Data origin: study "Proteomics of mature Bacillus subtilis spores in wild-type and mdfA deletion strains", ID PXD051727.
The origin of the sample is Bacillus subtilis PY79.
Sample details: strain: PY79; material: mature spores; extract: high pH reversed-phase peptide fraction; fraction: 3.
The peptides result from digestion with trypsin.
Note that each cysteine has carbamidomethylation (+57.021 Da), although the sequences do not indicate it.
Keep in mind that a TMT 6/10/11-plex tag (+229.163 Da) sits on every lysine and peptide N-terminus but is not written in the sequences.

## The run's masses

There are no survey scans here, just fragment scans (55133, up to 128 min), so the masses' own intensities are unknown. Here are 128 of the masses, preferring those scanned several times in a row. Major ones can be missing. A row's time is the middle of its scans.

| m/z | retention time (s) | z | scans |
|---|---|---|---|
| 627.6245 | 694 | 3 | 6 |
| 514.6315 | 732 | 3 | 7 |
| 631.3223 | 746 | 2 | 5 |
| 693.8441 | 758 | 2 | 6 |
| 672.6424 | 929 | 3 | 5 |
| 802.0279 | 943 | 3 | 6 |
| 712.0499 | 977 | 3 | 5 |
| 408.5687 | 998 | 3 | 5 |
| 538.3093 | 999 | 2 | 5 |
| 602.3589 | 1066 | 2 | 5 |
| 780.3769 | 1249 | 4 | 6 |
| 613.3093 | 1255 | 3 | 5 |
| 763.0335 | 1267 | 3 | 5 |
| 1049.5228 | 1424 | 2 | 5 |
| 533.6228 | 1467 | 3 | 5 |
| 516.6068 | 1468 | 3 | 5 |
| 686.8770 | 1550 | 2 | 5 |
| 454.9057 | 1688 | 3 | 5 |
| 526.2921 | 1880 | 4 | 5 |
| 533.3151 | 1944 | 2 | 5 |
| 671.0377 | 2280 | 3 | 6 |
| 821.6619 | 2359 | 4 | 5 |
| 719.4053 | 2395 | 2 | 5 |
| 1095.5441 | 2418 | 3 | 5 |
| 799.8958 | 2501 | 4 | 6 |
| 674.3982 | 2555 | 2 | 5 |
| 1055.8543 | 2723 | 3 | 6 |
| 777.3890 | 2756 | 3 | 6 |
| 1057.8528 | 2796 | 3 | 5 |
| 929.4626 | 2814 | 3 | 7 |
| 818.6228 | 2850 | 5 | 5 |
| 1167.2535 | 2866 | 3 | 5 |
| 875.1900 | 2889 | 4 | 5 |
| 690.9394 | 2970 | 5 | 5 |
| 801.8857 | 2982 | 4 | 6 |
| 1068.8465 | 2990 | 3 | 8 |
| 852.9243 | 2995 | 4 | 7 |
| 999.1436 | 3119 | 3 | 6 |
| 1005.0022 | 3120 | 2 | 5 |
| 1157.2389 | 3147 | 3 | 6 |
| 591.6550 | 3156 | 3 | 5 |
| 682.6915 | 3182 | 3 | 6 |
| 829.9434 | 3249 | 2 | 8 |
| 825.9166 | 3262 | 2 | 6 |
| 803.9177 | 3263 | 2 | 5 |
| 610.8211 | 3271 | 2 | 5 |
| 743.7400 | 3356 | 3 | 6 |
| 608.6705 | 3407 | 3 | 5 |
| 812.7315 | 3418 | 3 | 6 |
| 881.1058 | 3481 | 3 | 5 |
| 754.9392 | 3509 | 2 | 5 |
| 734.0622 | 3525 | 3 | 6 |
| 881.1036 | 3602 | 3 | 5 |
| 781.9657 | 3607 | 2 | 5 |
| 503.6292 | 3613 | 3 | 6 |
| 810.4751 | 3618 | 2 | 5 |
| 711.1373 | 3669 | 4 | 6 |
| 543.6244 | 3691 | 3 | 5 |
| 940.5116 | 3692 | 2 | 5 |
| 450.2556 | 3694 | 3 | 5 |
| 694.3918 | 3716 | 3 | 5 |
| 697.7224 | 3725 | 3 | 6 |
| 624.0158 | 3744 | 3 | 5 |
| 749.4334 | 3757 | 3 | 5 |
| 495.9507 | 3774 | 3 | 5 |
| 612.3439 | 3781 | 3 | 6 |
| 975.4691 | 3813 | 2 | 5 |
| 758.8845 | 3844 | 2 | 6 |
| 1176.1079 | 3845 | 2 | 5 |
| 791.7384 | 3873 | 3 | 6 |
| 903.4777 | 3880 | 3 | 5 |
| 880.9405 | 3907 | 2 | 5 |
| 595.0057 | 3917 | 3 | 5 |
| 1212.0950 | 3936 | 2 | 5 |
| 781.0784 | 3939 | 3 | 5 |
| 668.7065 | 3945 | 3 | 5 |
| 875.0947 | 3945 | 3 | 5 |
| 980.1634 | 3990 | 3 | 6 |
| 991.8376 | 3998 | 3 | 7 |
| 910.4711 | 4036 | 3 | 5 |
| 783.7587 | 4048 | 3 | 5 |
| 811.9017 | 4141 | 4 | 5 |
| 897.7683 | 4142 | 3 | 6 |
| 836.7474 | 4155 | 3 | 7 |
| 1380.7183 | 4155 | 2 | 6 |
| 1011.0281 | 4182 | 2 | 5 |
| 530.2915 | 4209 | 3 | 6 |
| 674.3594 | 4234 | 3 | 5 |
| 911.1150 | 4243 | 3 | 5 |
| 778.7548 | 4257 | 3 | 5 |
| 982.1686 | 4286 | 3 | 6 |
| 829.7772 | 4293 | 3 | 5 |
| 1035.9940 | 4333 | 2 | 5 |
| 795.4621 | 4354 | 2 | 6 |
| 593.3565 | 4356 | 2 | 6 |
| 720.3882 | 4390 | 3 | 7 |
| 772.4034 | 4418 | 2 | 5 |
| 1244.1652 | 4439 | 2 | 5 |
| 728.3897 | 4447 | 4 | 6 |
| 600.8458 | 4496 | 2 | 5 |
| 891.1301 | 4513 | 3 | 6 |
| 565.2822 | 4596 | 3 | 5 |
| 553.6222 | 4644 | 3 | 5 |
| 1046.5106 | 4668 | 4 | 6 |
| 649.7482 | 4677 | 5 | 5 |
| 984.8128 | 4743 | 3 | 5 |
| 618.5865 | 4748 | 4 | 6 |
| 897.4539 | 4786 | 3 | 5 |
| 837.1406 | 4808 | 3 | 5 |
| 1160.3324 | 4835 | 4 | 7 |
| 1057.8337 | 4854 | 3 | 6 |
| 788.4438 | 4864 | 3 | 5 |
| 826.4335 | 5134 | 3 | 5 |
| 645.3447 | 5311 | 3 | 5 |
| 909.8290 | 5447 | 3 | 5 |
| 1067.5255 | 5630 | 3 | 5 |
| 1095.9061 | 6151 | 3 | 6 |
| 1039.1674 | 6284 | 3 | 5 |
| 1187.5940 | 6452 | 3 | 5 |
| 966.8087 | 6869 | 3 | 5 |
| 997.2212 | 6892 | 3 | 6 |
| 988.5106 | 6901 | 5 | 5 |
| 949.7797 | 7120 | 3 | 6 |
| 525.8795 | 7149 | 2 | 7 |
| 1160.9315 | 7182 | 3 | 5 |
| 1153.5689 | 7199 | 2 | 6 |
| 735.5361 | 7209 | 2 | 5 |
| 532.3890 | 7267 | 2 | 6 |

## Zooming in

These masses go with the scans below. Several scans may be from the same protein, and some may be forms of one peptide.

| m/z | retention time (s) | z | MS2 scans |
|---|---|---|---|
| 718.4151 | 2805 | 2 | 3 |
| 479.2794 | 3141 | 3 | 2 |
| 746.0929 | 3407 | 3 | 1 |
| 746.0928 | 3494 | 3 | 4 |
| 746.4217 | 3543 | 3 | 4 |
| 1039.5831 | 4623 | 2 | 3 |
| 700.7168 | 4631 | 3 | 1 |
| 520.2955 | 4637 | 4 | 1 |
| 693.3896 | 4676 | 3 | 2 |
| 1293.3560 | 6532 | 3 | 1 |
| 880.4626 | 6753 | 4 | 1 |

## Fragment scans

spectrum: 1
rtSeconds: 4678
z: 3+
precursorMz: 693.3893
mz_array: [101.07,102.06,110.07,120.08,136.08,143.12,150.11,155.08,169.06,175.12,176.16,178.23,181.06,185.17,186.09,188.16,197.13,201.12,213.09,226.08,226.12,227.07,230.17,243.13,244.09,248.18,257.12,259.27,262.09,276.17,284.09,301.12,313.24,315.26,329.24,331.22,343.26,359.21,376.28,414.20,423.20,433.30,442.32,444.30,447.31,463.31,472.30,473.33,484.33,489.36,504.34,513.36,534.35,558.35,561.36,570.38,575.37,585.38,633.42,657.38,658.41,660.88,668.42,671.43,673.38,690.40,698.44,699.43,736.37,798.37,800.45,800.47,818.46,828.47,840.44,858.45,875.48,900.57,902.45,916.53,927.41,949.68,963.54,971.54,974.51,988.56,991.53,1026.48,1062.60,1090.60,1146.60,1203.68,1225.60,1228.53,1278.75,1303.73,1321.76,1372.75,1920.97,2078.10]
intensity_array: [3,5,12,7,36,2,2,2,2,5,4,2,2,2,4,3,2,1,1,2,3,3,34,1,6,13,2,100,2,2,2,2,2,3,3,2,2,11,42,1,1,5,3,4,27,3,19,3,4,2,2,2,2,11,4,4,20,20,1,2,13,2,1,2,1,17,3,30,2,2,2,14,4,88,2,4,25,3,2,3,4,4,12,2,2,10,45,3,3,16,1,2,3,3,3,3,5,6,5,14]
Leading candidate: EILNEYVIGQDQAK
Certainty: 99%
Fragment ions: {"828.47": "b5+", "991.53": "b6+", "376.28": "y1+", "136.08": "imm. Y", "230.17": "whole tag", "699.43": "b4+", "447.31": "y2+", "875.48": "y6+", "575.37": "y3+", "585.38": "b3+", "472.30": "b2+", "690.40": "y4+", "1090.60": "b7+", "800.47": "a5+", "963.54": "a6+", "359.21": "b1+", "558.35": "y3-NH3+", "988.56": "y7+", "244.09": "NE internal", "102.06": "imm. E", "858.45": "y6-NH3+", "818.46": "y5+", "444.30": "a2+", "186.09": "GQ internal", "101.07": "imm. Q", "1062.60": "a7+", "226.08": "NE-H2O internal", "331.22": "a1+", "800.45": "y5-H2O+", "974.51": "b6-NH3+", "301.12": "GQD internal", "671.43": "a4+", "1203.68": "b8+", "971.54": "y7-NH3+", "673.38": "y4-NH3+", "414.20": "IGQD internal"}

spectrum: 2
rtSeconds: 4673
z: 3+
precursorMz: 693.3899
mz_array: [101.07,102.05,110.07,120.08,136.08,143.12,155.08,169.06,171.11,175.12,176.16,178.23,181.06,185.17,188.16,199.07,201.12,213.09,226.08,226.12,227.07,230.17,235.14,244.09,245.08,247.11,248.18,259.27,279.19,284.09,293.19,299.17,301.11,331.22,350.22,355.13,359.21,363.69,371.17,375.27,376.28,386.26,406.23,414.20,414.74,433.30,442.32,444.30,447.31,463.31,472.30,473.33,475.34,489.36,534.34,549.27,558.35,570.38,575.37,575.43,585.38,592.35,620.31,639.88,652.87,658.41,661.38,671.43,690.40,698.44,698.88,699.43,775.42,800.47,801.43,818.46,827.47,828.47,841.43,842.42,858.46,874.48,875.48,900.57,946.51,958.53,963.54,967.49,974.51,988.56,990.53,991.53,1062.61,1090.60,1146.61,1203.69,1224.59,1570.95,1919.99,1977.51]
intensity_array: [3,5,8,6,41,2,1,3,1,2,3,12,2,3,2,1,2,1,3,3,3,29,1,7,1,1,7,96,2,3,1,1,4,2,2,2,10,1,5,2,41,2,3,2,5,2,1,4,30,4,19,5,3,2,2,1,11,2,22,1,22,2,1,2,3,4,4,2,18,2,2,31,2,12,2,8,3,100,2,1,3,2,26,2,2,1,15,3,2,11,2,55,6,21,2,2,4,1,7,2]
Same precursor as scan 1 and at about the same time. Shared peaks include scan 1's b8+, y1+, y2+, y3+, y4+, y5+, y6+ and y7+.
Leading candidate: EILNEYVIGQDQAK
Certainty: 99%
Fragment ions: {"828.47": "b5+", "991.53": "b6+", "376.28": "y1+", "136.08": "imm. Y", "699.43": "b4+", "447.31": "y2+", "230.17": "whole tag", "875.48": "y6+", "585.38": "b3+", "575.37": "y3+", "1090.60": "b7+", "472.30": "b2+", "690.40": "y4+", "963.54": "a6+", "800.47": "a5+", "558.35": "y3-NH3+", "988.56": "y7+", "359.21": "b1+", "818.46": "y5+", "244.09": "NE internal", "1062.61": "a7+", "102.05": "imm. E", "444.30": "a2+", "301.11": "GQD internal", "858.46": "y6-NH3+", "101.07": "imm. Q", "226.08": "NE-H2O internal", "974.51": "b6-NH3+", "331.22": "a1+", "671.43": "a4+", "801.43": "y5-NH3+", "143.12": "IG-CO internal", "1203.69": "b8+", "414.20": "IGQD internal", "299.17": "IGQ internal", "171.11": "IG internal"}

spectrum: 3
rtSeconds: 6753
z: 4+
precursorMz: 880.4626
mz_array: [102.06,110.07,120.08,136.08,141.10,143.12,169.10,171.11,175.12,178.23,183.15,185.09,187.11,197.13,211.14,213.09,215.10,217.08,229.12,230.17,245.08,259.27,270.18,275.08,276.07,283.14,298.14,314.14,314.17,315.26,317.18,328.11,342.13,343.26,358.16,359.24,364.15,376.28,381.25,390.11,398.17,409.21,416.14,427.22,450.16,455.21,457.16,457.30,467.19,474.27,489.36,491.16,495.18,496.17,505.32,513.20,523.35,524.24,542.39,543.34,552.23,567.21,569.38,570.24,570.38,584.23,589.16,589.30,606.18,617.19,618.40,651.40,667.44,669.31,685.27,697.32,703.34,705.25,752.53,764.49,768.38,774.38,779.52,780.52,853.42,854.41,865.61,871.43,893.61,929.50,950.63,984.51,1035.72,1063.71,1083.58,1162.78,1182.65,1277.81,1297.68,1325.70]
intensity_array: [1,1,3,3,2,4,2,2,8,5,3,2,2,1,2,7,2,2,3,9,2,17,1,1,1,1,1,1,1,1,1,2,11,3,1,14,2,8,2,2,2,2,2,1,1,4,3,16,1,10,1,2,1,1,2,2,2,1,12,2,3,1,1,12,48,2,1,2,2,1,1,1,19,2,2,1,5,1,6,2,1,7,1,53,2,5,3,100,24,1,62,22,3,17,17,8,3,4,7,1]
Leading candidate: LNIPIIGIVDTNCDPDEIDVVIPANDDAIR
Certainty: 99%
Fragment ions: {"871.43": "y8+", "950.63": "b7+", "780.52": "b5+", "570.38": "b3+", "893.61": "b6+", "984.51": "y9+", "667.44": "b4+", "1063.71": "b8+", "1083.58": "y10+", "457.30": "b2+", "359.24": "y3+", "570.24": "PDEID internal", "542.39": "a3+", "342.13": "PDE internal", "474.27": "y4+", "230.17": "whole tag", "175.12": "y1+", "1162.78": "b9+", "774.38": "y7+", "1297.68": "y12+", "213.09": "DP internal", "752.53": "a5+", "703.34": "y6+", "854.41": "y8-NH3+", "1277.81": "b10+", "143.12": "IG-CO internal", "455.21": "PDEI internal", "457.16": "DPDE internal", "343.26": "b1+", "1182.65": "y11+", "865.61": "a6+", "183.15": "IP-CO internal", "1035.72": "a8+", "229.12": "ID internal", "669.31": "PDEIDV internal", "215.10": "VD internal", "589.30": "y5+", "187.11": "VD-CO internal", "513.20": "PANDD internal", "853.42": "y8-H2O+", "185.09": "DP-CO internal", "169.10": "PA internal", "211.14": "IP internal", "171.11": "IG internal", "390.11": "NCD internal", "398.17": "PAND internal", "416.14": "ANDD internal", "217.08": "DT internal", "141.10": "PA-CO internal", "245.08": "DE internal", "491.16": "DTNC internal", "584.23": "PANDDA internal", "328.11": "DPD internal", "381.25": "PIIG internal", "276.07": "CD internal", "358.16": "DEI internal", "275.08": "NC internal", "102.06": "imm. E", "283.14": "PAN internal", "270.18": "GIV internal", "314.17": "DVV internal", "315.26": "a1+"}

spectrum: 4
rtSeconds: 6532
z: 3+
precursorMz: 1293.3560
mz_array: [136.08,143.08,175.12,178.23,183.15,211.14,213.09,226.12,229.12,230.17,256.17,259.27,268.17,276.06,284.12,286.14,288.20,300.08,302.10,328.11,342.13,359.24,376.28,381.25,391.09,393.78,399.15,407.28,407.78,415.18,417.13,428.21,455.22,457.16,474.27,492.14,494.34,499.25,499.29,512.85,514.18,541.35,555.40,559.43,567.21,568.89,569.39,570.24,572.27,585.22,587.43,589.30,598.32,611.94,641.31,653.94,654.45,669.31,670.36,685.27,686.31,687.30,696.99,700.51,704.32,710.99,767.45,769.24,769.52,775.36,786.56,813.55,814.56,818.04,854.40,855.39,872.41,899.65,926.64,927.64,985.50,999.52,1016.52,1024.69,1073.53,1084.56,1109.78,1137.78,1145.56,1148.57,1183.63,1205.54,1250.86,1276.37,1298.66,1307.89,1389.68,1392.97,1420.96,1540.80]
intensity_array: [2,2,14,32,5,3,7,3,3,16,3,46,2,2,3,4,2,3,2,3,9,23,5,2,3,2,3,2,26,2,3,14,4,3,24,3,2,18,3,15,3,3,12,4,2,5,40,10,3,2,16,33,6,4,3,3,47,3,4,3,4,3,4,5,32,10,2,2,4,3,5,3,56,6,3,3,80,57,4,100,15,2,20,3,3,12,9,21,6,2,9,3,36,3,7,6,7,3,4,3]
Leading candidate: KLNIPIIGIVDTN(deam)CDPDEIDVVIPAN(deam)DDAIR
Certainty: 45%
Alternative assignments: KLNIPIIGIVDTNCDPDEIDVVIPAN(deam)DDAIR isolated at M+1 - 45%
Fragment ions (top candidate): {"927.64": "b4+", "872.41": "y8+", "899.65": "a4+", "814.56": "b3+", "654.45": "b8++", "569.39": "b6++", "1250.86": "b7+", "589.30": "y5+", "704.32": "y6+", "407.78": "b3++", "474.27": "y4+", "359.24": "y3+", "1137.78": "b6+", "587.43": "b1+", "230.17": "whole tag", "985.50": "y9+", "512.85": "b5++", "175.12": "y1+", "1084.56": "y10+", "570.24": "PDEID internal", "710.99": "b9++", "342.13": "PDE internal", "1183.63": "y11+", "1109.78": "a6+", "213.09": "DP internal", "1298.66": "y12+", "1307.89": "b8+", "818.04": "b11++", "700.51": "b2+", "183.15": "IP-CO internal", "786.56": "a3+", "1420.96": "b9+", "559.43": "a1+", "455.22": "PDEI internal", "686.31": "y6-H2O+", "572.27": "y5-NH3+", "854.40": "y8-H2O+", "775.36": "y7+", "417.13": "AN(deam)DD internal", "211.14": "IP internal", "492.14": "DTN(deam)C internal", "1392.97": "a9+", "669.31": "PDEIDV internal", "687.30": "y6-NH3+", "855.39": "y8-NH3+", "514.18": "PAN(deam)DD internal", "1024.69": "b5+", "1540.80": "y14+", "391.09": "N(deam)CD internal", "328.11": "DPD internal", "457.16": "DPDE internal", "399.15": "PAN(deam)D internal", "284.12": "PAN(deam) internal", "229.12": "ID internal", "585.22": "PAN(deam)DDA internal", "276.06": "N(deam)C internal", "302.10": "AN(deam)D internal", "381.25": "PIIG internal", "415.18": "DDAI internal", "288.20": "y2+", "494.34": "PIIGI internal"}

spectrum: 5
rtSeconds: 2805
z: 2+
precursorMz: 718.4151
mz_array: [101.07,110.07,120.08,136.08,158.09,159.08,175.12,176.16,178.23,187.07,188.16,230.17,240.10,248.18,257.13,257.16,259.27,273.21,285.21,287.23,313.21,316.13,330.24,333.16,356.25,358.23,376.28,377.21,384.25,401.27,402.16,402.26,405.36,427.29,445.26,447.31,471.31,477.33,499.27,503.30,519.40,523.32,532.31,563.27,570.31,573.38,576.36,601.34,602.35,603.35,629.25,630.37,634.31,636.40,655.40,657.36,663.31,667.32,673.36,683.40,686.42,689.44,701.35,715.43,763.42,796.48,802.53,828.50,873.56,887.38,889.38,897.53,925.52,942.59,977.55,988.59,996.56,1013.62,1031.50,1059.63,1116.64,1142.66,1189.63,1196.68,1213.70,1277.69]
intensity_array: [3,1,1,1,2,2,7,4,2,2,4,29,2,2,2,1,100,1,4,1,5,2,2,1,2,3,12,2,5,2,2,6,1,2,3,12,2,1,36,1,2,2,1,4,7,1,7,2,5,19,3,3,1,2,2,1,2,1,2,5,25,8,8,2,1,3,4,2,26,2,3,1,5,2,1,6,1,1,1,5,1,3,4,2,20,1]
Leading candidate: M(ox)ADAILEAK
Certainty: 99%
Fragment ions: {"499.27": "b3-CH4SO+", "230.17": "whole tag", "873.56": "y6+", "686.42": "precursor-CH4SO++", "376.28": "y1+", "447.31": "y2+", "689.44": "y4+", "570.31": "b4-CH4SO+", "576.36": "y3+", "988.59": "y7+", "925.52": "b7-CH4SO+", "1059.63": "y8+", "683.40": "b5-CH4SO+", "384.25": "b2-CH4SO+", "802.53": "y5+", "563.27": "b3+", "796.48": "b6-CH4SO+", "377.21": "b1+", "996.56": "b8-CH4SO+", "634.31": "b4+"}

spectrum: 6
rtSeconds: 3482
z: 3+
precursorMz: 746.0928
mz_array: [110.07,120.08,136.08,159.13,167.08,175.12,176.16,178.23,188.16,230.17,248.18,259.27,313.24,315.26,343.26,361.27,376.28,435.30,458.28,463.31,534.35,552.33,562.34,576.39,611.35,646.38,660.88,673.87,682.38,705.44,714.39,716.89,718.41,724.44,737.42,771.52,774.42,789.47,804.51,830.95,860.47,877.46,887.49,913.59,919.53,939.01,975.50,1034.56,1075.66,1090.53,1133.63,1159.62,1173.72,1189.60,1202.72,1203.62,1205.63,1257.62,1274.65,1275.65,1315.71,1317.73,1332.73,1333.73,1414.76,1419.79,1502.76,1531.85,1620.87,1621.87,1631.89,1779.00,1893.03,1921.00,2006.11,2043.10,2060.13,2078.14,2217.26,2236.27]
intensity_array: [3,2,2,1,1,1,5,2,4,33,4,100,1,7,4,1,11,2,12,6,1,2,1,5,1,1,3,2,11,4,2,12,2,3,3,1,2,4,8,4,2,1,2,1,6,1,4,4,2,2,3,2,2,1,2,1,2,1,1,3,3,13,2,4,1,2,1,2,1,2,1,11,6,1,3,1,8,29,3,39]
Leading candidate: IN(deam)SNSKVDDVELSK
Certainty: 99%
Fragment ions: {"2236.27": "precursor+", "230.17": "whole tag", "716.89": "b9++", "458.28": "b2+", "376.28": "y1+", "1779.00": "y12+", "804.51": "y5+", "315.26": "a1+", "463.31": "y2+", "919.53": "y6+", "576.39": "y3+", "789.47": "y10++", "343.26": "b1+", "705.44": "y4+", "830.95": "b11++", "1034.56": "y7+", "1133.63": "y8+", "1531.85": "b10+", "552.33": "b6++", "887.49": "b12++", "1202.72": "b7+", "646.38": "SNSK internal", "939.01": "y13-NH3++", "1414.76": "b9-H2O+"}

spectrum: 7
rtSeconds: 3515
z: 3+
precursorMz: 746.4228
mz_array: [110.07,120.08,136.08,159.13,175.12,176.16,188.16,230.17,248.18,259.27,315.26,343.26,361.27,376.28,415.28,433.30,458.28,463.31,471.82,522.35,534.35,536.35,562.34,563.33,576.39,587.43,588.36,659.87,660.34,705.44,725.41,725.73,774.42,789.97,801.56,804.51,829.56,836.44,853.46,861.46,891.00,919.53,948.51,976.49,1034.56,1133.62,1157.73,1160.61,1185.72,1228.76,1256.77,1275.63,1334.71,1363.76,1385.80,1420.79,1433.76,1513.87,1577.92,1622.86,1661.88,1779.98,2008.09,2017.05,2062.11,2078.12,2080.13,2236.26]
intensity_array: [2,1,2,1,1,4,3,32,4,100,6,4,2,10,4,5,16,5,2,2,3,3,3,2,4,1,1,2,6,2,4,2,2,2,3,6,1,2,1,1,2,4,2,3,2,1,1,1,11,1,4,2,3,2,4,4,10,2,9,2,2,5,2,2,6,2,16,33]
Relative to scan 6, the neutral mass is about 0.99 Da heavier. Recurring here: scan 6's y1+, y2+, y3+, y4+, y5+, y6+, y7+ and y8+. Shifted by that mass: scan 6's y12+ to 1779.98.
Leading candidate: IN(deam)SN(deam)SKVDDVELSK
Certainty: 99%
Fragment ions: {"230.17": "whole tag", "458.28": "b2+", "376.28": "y1+", "1433.76": "b9+", "1577.92": "y10+", "315.26": "a1+", "660.34": "b4+", "804.51": "y5+", "1779.98": "y12+", "463.31": "y2+", "343.26": "b1+", "576.39": "y3+", "919.53": "y6+", "1661.88": "b11+", "1034.56": "y7+", "705.44": "y4+", "659.87": "b8++", "1133.62": "y8+"}

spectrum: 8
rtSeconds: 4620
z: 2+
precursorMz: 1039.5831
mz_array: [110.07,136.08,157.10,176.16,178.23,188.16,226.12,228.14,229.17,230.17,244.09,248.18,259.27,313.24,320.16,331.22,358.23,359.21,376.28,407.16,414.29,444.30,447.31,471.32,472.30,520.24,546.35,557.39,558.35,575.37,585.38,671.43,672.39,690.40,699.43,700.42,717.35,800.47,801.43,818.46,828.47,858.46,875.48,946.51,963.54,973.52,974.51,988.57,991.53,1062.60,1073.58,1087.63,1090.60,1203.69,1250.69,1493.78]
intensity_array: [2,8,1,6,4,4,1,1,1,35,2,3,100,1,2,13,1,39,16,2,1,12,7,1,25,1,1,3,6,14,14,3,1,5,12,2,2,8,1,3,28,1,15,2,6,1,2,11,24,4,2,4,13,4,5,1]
Same neutral mass as scan 2, at another charge. Shared peaks include that scan's b8+, y1+, y2+, y3+, y4+, y5+, y6+ and y7+.
Leading candidate: EILNEYVIGQDQAK
Certainty: 99%
Fragment ions: {"359.21": "b1+", "230.17": "whole tag", "828.47": "b5+", "472.30": "b2+", "991.53": "b6+", "376.28": "y1+", "875.48": "y6+", "585.38": "b3+", "575.37": "y3+", "1090.60": "b7+", "331.22": "a1+", "699.43": "b4+", "444.30": "a2+", "988.57": "y7+", "800.47": "a5+", "136.08": "imm. Y", "447.31": "y2+", "963.54": "a6+", "558.35": "y3-NH3+", "1250.69": "y9+", "690.40": "y4+", "1203.69": "b8+", "1087.63": "y8+", "1062.60": "a7+", "818.46": "y5+", "557.39": "a3+", "671.43": "a4+", "407.16": "NEY internal", "974.51": "b6-NH3+", "244.09": "NE internal", "1073.58": "b7-NH3+", "858.46": "y6-NH3+", "973.52": "b6-H2O+", "672.39": "y4-H2O+", "1493.78": "y11+", "801.43": "y5-NH3+", "228.14": "LN internal", "520.24": "LNEY internal"}

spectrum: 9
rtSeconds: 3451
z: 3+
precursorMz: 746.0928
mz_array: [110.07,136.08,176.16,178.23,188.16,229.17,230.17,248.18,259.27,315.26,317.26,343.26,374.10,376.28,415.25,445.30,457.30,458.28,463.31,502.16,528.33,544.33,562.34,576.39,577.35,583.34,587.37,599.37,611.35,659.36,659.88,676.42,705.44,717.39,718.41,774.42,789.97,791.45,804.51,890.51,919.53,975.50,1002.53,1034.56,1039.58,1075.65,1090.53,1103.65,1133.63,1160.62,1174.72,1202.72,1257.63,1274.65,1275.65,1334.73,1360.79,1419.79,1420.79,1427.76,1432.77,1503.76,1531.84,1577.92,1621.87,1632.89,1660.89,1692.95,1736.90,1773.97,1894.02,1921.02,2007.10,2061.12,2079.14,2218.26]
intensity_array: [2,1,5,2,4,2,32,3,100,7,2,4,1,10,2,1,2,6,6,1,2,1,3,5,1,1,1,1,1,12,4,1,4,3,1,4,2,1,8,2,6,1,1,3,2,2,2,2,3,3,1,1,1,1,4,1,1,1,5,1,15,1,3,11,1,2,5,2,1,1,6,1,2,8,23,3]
The same precursor as scan 6. A modification may sit on another residue here, which would move the fragments between the two sites. Recurring here: scan 6's y1+, y2+, y3+, y4+, y5+, y6+, y7+ and y8+.
Leading candidate: INSN(deam)SKVDDVELSK
Certainty: 98%
Fragment ions: {"230.17": "whole tag", "1432.77": "b9+", "659.36": "b4+", "1577.92": "y10+", "376.28": "y1+", "804.51": "y5+", "315.26": "a1+", "1894.02": "y13+", "919.53": "y6+", "463.31": "y2+", "576.39": "y3+", "1660.89": "b11+", "705.44": "y4+", "343.26": "b1+", "1034.56": "y7+", "1133.63": "y8+", "1531.84": "b10+", "457.30": "b2+", "1103.65": "b6+", "1075.65": "a6+", "1692.95": "y11+", "1632.89": "a11+", "544.33": "b3+", "1773.97": "b12+", "1174.72": "a7+", "1202.72": "b7+", "445.30": "y2-H2O+"}

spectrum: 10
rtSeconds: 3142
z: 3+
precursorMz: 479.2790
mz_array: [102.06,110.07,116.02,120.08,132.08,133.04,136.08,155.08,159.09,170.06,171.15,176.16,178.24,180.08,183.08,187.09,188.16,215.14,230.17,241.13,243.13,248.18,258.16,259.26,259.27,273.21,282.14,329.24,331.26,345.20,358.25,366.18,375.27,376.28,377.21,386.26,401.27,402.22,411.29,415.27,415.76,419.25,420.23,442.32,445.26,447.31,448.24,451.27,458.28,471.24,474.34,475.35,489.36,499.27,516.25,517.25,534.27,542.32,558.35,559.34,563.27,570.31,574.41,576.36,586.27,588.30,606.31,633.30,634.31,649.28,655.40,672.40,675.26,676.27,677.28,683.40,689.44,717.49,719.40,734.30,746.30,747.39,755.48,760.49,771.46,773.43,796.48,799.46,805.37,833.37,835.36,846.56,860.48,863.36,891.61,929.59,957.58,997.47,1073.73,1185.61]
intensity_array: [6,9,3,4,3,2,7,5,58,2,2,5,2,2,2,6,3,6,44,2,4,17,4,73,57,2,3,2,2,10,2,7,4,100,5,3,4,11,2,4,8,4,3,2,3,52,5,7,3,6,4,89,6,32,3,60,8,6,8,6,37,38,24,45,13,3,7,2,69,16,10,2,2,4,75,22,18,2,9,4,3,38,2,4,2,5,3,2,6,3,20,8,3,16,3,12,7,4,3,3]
Same neutral mass as scan 5, in a different charge state, but 6 min later. Recurring here: that scan's b1+, b3+, b4+, y1+, y2+, y3+ and y4+.
Leading candidate: M(ox)ADAILEAK
Certainty: 99%
Fragment ions: {"376.28": "y1+", "634.31": "b4+", "447.31": "y2+", "576.36": "y3+", "230.17": "whole tag", "570.31": "b4-CH4SO+", "747.39": "b5+", "563.27": "b3+", "499.27": "b3-CH4SO+", "683.40": "b5-CH4SO+", "689.44": "y4+", "719.40": "a5+", "558.35": "y3-H2O+", "606.31": "a4+", "559.34": "y3-NH3+", "102.06": "imm. E", "377.21": "b1+", "448.24": "b2+", "796.48": "b6-CH4SO+", "860.48": "b6+"}

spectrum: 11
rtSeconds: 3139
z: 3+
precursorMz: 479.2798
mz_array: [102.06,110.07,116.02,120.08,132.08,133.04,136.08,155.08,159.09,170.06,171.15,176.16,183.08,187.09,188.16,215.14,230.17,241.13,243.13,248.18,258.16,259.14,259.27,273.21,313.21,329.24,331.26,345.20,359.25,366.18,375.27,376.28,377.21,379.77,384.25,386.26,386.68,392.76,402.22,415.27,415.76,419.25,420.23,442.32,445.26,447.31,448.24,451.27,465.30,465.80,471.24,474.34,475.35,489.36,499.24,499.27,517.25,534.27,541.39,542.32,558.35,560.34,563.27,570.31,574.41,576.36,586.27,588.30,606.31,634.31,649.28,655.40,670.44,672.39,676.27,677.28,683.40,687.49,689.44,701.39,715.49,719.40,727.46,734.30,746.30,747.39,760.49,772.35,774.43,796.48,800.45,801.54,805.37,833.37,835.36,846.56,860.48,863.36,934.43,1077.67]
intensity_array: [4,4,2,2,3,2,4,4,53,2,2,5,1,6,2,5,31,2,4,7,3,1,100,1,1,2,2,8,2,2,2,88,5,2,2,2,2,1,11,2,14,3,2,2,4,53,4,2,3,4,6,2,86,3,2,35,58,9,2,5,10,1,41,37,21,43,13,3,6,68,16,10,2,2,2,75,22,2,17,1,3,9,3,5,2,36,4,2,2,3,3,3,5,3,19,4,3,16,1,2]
Same neutral mass as scan 5, at another charge, but 6 min later. The peaks in common include scan 5's b1+, b3+, b4+, y1+, y2+, y3+ and y4+.
Leading candidate: M(ox)ADAILEAK
Certainty: 99%
Fragment ions: {"376.28": "y1+", "634.31": "b4+", "447.31": "y2+", "576.36": "y3+", "563.27": "b3+", "570.31": "b4-CH4SO+", "747.39": "b5+", "499.27": "b3-CH4SO+", "230.17": "whole tag", "683.40": "b5-CH4SO+", "689.44": "y4+", "558.35": "y3-H2O+", "719.40": "a5+", "606.31": "a4+", "377.21": "b1+", "102.06": "imm. E", "448.24": "b2+", "796.48": "b6-CH4SO+", "860.48": "b6+", "359.25": "y1-NH3+", "384.25": "b2-CH4SO+", "392.76": "y5-H2O++"}

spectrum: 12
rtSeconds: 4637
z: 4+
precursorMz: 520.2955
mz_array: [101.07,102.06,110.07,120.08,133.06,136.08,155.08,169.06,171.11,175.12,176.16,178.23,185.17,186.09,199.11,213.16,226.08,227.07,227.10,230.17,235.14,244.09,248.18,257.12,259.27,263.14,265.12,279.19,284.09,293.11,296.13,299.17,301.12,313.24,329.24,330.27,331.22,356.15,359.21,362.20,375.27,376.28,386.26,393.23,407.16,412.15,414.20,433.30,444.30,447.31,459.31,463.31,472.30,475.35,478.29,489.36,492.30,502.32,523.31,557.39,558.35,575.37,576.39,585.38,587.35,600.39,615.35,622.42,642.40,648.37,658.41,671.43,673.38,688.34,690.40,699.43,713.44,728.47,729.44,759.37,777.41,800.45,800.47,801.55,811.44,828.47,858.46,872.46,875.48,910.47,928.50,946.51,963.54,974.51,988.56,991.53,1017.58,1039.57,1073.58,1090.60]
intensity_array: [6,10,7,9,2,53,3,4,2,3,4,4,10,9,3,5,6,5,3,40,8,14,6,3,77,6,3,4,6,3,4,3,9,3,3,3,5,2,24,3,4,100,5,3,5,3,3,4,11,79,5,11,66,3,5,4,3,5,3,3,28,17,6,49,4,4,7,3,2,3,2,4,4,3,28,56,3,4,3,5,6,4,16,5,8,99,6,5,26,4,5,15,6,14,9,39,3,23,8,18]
Same neutral mass as scan 8, at another charge and at about the same time. Shared peaks include scan 8's b6+, b7+, y1+, y2+, y3+, y4+, y6+ and y7+.
Leading candidate: EILNEYVIGQDQAK
Certainty: 99%
Fragment ions: {"376.28": "y1+", "828.47": "b5+", "447.31": "y2+", "472.30": "b2+", "699.43": "b4+", "136.08": "imm. Y", "585.38": "b3+", "230.17": "whole tag", "991.53": "b6+", "558.35": "y3-NH3+", "690.40": "y4+", "875.48": "y6+", "359.21": "b1+", "1090.60": "b7+", "575.37": "y3+", "800.47": "a5+", "974.51": "b6-NH3+", "244.09": "NE internal", "444.30": "a2+", "185.17": "VI-CO internal", "102.06": "imm. E", "186.09": "GQ internal", "988.56": "y7+", "301.12": "GQD internal", "811.44": "b5-NH3+", "235.14": "YV-CO internal", "1073.58": "b7-NH3+", "101.07": "imm. Q", "963.54": "a6+", "263.14": "YV internal", "226.08": "NE-H2O internal", "858.46": "y6-NH3+", "331.22": "a1+", "213.16": "VI internal", "407.16": "NEY internal", "800.45": "y5-H2O+", "671.43": "a4+", "673.38": "y4-NH3+", "414.20": "IGQD internal", "557.39": "a3+", "293.11": "EY internal", "299.17": "IGQ internal", "265.12": "EY-CO internal", "171.11": "IG internal"}

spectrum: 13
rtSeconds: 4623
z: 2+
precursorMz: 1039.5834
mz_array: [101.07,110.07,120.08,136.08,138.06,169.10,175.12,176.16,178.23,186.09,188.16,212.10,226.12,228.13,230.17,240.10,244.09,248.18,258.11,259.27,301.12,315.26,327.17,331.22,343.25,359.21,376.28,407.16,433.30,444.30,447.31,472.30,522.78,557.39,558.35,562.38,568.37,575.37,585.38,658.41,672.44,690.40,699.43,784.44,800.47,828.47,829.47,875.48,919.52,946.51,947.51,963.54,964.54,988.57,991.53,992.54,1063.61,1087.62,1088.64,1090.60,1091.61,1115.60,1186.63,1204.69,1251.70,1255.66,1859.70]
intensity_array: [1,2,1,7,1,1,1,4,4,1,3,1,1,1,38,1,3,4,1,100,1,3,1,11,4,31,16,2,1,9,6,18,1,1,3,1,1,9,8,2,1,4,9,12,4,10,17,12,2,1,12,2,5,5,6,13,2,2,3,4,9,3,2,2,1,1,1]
The same precursor as scan 8 and at about the same time. Recurring here: scan 8's b6+, b7+, y1+, y2+, y3+, y4+, y6+ and y7+.
Leading candidate: EILNEYVIGQDQAK
Certainty: 99%
Fragment ions: {"230.17": "whole tag", "359.21": "b1+", "472.30": "b2+", "376.28": "y1+", "875.48": "y6+", "331.22": "a1+", "828.47": "b5+", "575.37": "y3+", "444.30": "a2+", "699.43": "b4+", "585.38": "b3+", "136.08": "imm. Y", "447.31": "y2+", "991.53": "b6+", "988.57": "y7+", "800.47": "a5+", "690.40": "y4+", "1090.60": "b7+", "558.35": "y3-NH3+", "963.54": "a6+", "407.16": "NEY internal", "301.12": "GQD internal", "101.07": "imm. Q", "557.39": "a3+"}

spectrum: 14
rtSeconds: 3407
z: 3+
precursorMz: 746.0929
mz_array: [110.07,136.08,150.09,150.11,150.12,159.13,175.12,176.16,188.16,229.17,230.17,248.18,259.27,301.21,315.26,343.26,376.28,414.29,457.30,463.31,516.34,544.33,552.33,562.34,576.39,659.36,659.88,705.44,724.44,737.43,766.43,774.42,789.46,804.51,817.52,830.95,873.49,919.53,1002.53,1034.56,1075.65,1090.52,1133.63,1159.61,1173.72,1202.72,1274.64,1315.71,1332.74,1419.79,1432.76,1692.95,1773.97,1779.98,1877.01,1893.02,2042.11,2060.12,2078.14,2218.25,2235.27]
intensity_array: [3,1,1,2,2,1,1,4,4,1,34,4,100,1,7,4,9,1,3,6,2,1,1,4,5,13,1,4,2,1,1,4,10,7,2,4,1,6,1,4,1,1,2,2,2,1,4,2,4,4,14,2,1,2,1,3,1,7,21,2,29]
Same precursor as scan 6. A modification may sit on another residue here, which would move the fragments between the two sites. Shared peaks include that scan's y2+, y3+, y4+, y5+, y6+, y7+, y8+ and y10++.
Leading candidate: INSN(deam)SKVDDVELSK
Certainty: 99%
Fragment ions: {"230.17": "whole tag", "659.36": "b4+", "789.46": "y10++", "376.28": "y1+", "804.51": "y5+", "315.26": "a1+", "919.53": "y6+", "463.31": "y2+", "576.39": "y3+", "343.26": "b1+", "830.95": "b11++", "1034.56": "y7+", "705.44": "y4+", "457.30": "b2+", "1779.98": "y12+", "1692.95": "y11+", "1133.63": "y8+", "516.34": "a3+", "544.33": "b3+", "552.33": "b6++", "1773.97": "b12+", "1202.72": "b7+", "766.43": "b10++", "1877.01": "y13-NH3+"}

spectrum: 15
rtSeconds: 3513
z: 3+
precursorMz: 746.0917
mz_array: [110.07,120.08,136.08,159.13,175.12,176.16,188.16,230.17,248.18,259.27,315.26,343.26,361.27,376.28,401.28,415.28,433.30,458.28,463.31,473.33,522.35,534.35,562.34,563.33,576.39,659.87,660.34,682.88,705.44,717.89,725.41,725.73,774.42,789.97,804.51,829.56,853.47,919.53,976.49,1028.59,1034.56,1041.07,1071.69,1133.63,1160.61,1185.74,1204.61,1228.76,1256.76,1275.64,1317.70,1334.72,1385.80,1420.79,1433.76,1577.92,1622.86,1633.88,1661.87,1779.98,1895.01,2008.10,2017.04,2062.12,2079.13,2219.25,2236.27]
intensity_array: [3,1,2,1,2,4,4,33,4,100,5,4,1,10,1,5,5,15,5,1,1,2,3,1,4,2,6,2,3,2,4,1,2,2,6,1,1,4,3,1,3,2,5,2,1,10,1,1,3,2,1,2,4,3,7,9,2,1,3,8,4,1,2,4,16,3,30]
The same precursor as scan 6. Recurring here: scan 6's y1+, y2+, y3+, y4+, y5+, y6+, y7+ and y8+.
Leading candidate: IN(deam)SNSKVDDVELSK
Certainty: 95%
Fragment ions: {"230.17": "whole tag", "2236.27": "precursor+", "458.28": "b2+", "376.28": "y1+", "1577.92": "y10+", "804.51": "y5+", "315.26": "a1+", "463.31": "y2+", "919.53": "y6+", "343.26": "b1+", "576.39": "y3+", "705.44": "y4+", "1034.56": "y7+", "1133.63": "y8+"}

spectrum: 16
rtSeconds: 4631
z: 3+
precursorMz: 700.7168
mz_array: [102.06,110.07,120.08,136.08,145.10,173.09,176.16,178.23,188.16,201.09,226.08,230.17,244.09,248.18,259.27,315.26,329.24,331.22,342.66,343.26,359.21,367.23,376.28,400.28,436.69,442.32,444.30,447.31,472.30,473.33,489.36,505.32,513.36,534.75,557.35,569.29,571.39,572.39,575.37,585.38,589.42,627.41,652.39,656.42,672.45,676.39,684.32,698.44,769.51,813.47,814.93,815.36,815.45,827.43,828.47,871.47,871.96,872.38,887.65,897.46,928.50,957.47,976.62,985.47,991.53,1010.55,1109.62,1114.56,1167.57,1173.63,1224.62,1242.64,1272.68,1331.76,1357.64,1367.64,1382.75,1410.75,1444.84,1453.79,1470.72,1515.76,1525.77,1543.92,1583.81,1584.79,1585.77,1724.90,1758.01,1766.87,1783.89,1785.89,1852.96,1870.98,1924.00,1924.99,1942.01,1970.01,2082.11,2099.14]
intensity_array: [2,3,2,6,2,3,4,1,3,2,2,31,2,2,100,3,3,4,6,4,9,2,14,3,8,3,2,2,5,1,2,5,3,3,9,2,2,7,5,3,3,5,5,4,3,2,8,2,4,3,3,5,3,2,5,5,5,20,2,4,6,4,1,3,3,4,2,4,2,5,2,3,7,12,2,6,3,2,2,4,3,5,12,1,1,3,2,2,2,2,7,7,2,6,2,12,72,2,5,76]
Against scan 12, this peptide measures about 21.98 Da heavier. The peaks in common include that scan's b1+, b2+, b3+, b5+, b6+, y1+, y2+ and y3+. Shifted by that mass: scan 12's y6+ to 897.46, y7+ to 1010.55.
Leading candidate: EILNEYVIGQDQAK + a sodium ion in place of a proton (+21.982 Da) (site open)
Certainty: 90%
Fragment ions: {"230.17": "whole tag", "376.28": "y1+", "1525.77": "b11+", "359.21": "b1+", "1272.68": "y9+", "136.08": "imm. Y", "828.47": "b5+", "871.47": "y13++", "472.30": "b2+", "1515.76": "y11+", "575.37": "y3+", "331.22": "a1+", "1010.55": "y7+", "897.46": "y6+", "814.93": "y12++", "585.38": "b3+", "991.53": "b6+", "1109.62": "y8+", "447.31": "y2+", "102.06": "imm. E", "444.30": "a2+"}

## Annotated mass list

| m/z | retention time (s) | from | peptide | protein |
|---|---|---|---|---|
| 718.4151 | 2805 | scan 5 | M(ox)ADAILEAK | rpsB |
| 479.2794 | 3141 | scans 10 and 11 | M(ox)ADAILEAK | rpsB |
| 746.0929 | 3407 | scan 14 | INSN(deam)SKVDDVELSK | clpX |
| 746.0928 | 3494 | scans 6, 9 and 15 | IN(deam)SNSKVDDVELSK | clpX |
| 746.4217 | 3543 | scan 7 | IN(deam)SN(deam)SKVDDVELSK | clpX |
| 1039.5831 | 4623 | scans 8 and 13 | EILNEYVIGQDQAK | clpX |
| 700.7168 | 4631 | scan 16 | EILNEYVIGQDQAK with a sodium ion in place of a proton (+21.982 Da); the site is not settled | clpX |
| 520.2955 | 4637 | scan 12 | EILNEYVIGQDQAK | clpX |
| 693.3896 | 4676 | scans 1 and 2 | EILNEYVIGQDQAK | clpX |
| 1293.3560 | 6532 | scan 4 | KLNIPIIGIVDTN(deam)CDPDEIDVVIPAN(deam)DDAIR (uncertain) | rpsB |
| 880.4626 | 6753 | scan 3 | LNIPIIGIVDTNCDPDEIDVVIPANDDAIR | rpsB |

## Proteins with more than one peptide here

- Scans 1, 2, 6, 7, 8, 9, 12, 13, 14, 15 and 16: 2 peptides of ATP-dependent Clp protease ATP-binding subunit ClpX (clpX, P50866). These scans cover residues 69-82 and 96-109 of its 420 residues.
- Scans 3, 4, 5, 10 and 11: 3 peptides of Small ribosomal subunit protein uS2 (rpsB, P21464). These scans cover residues 178-208 and 217-225 of its 246 residues.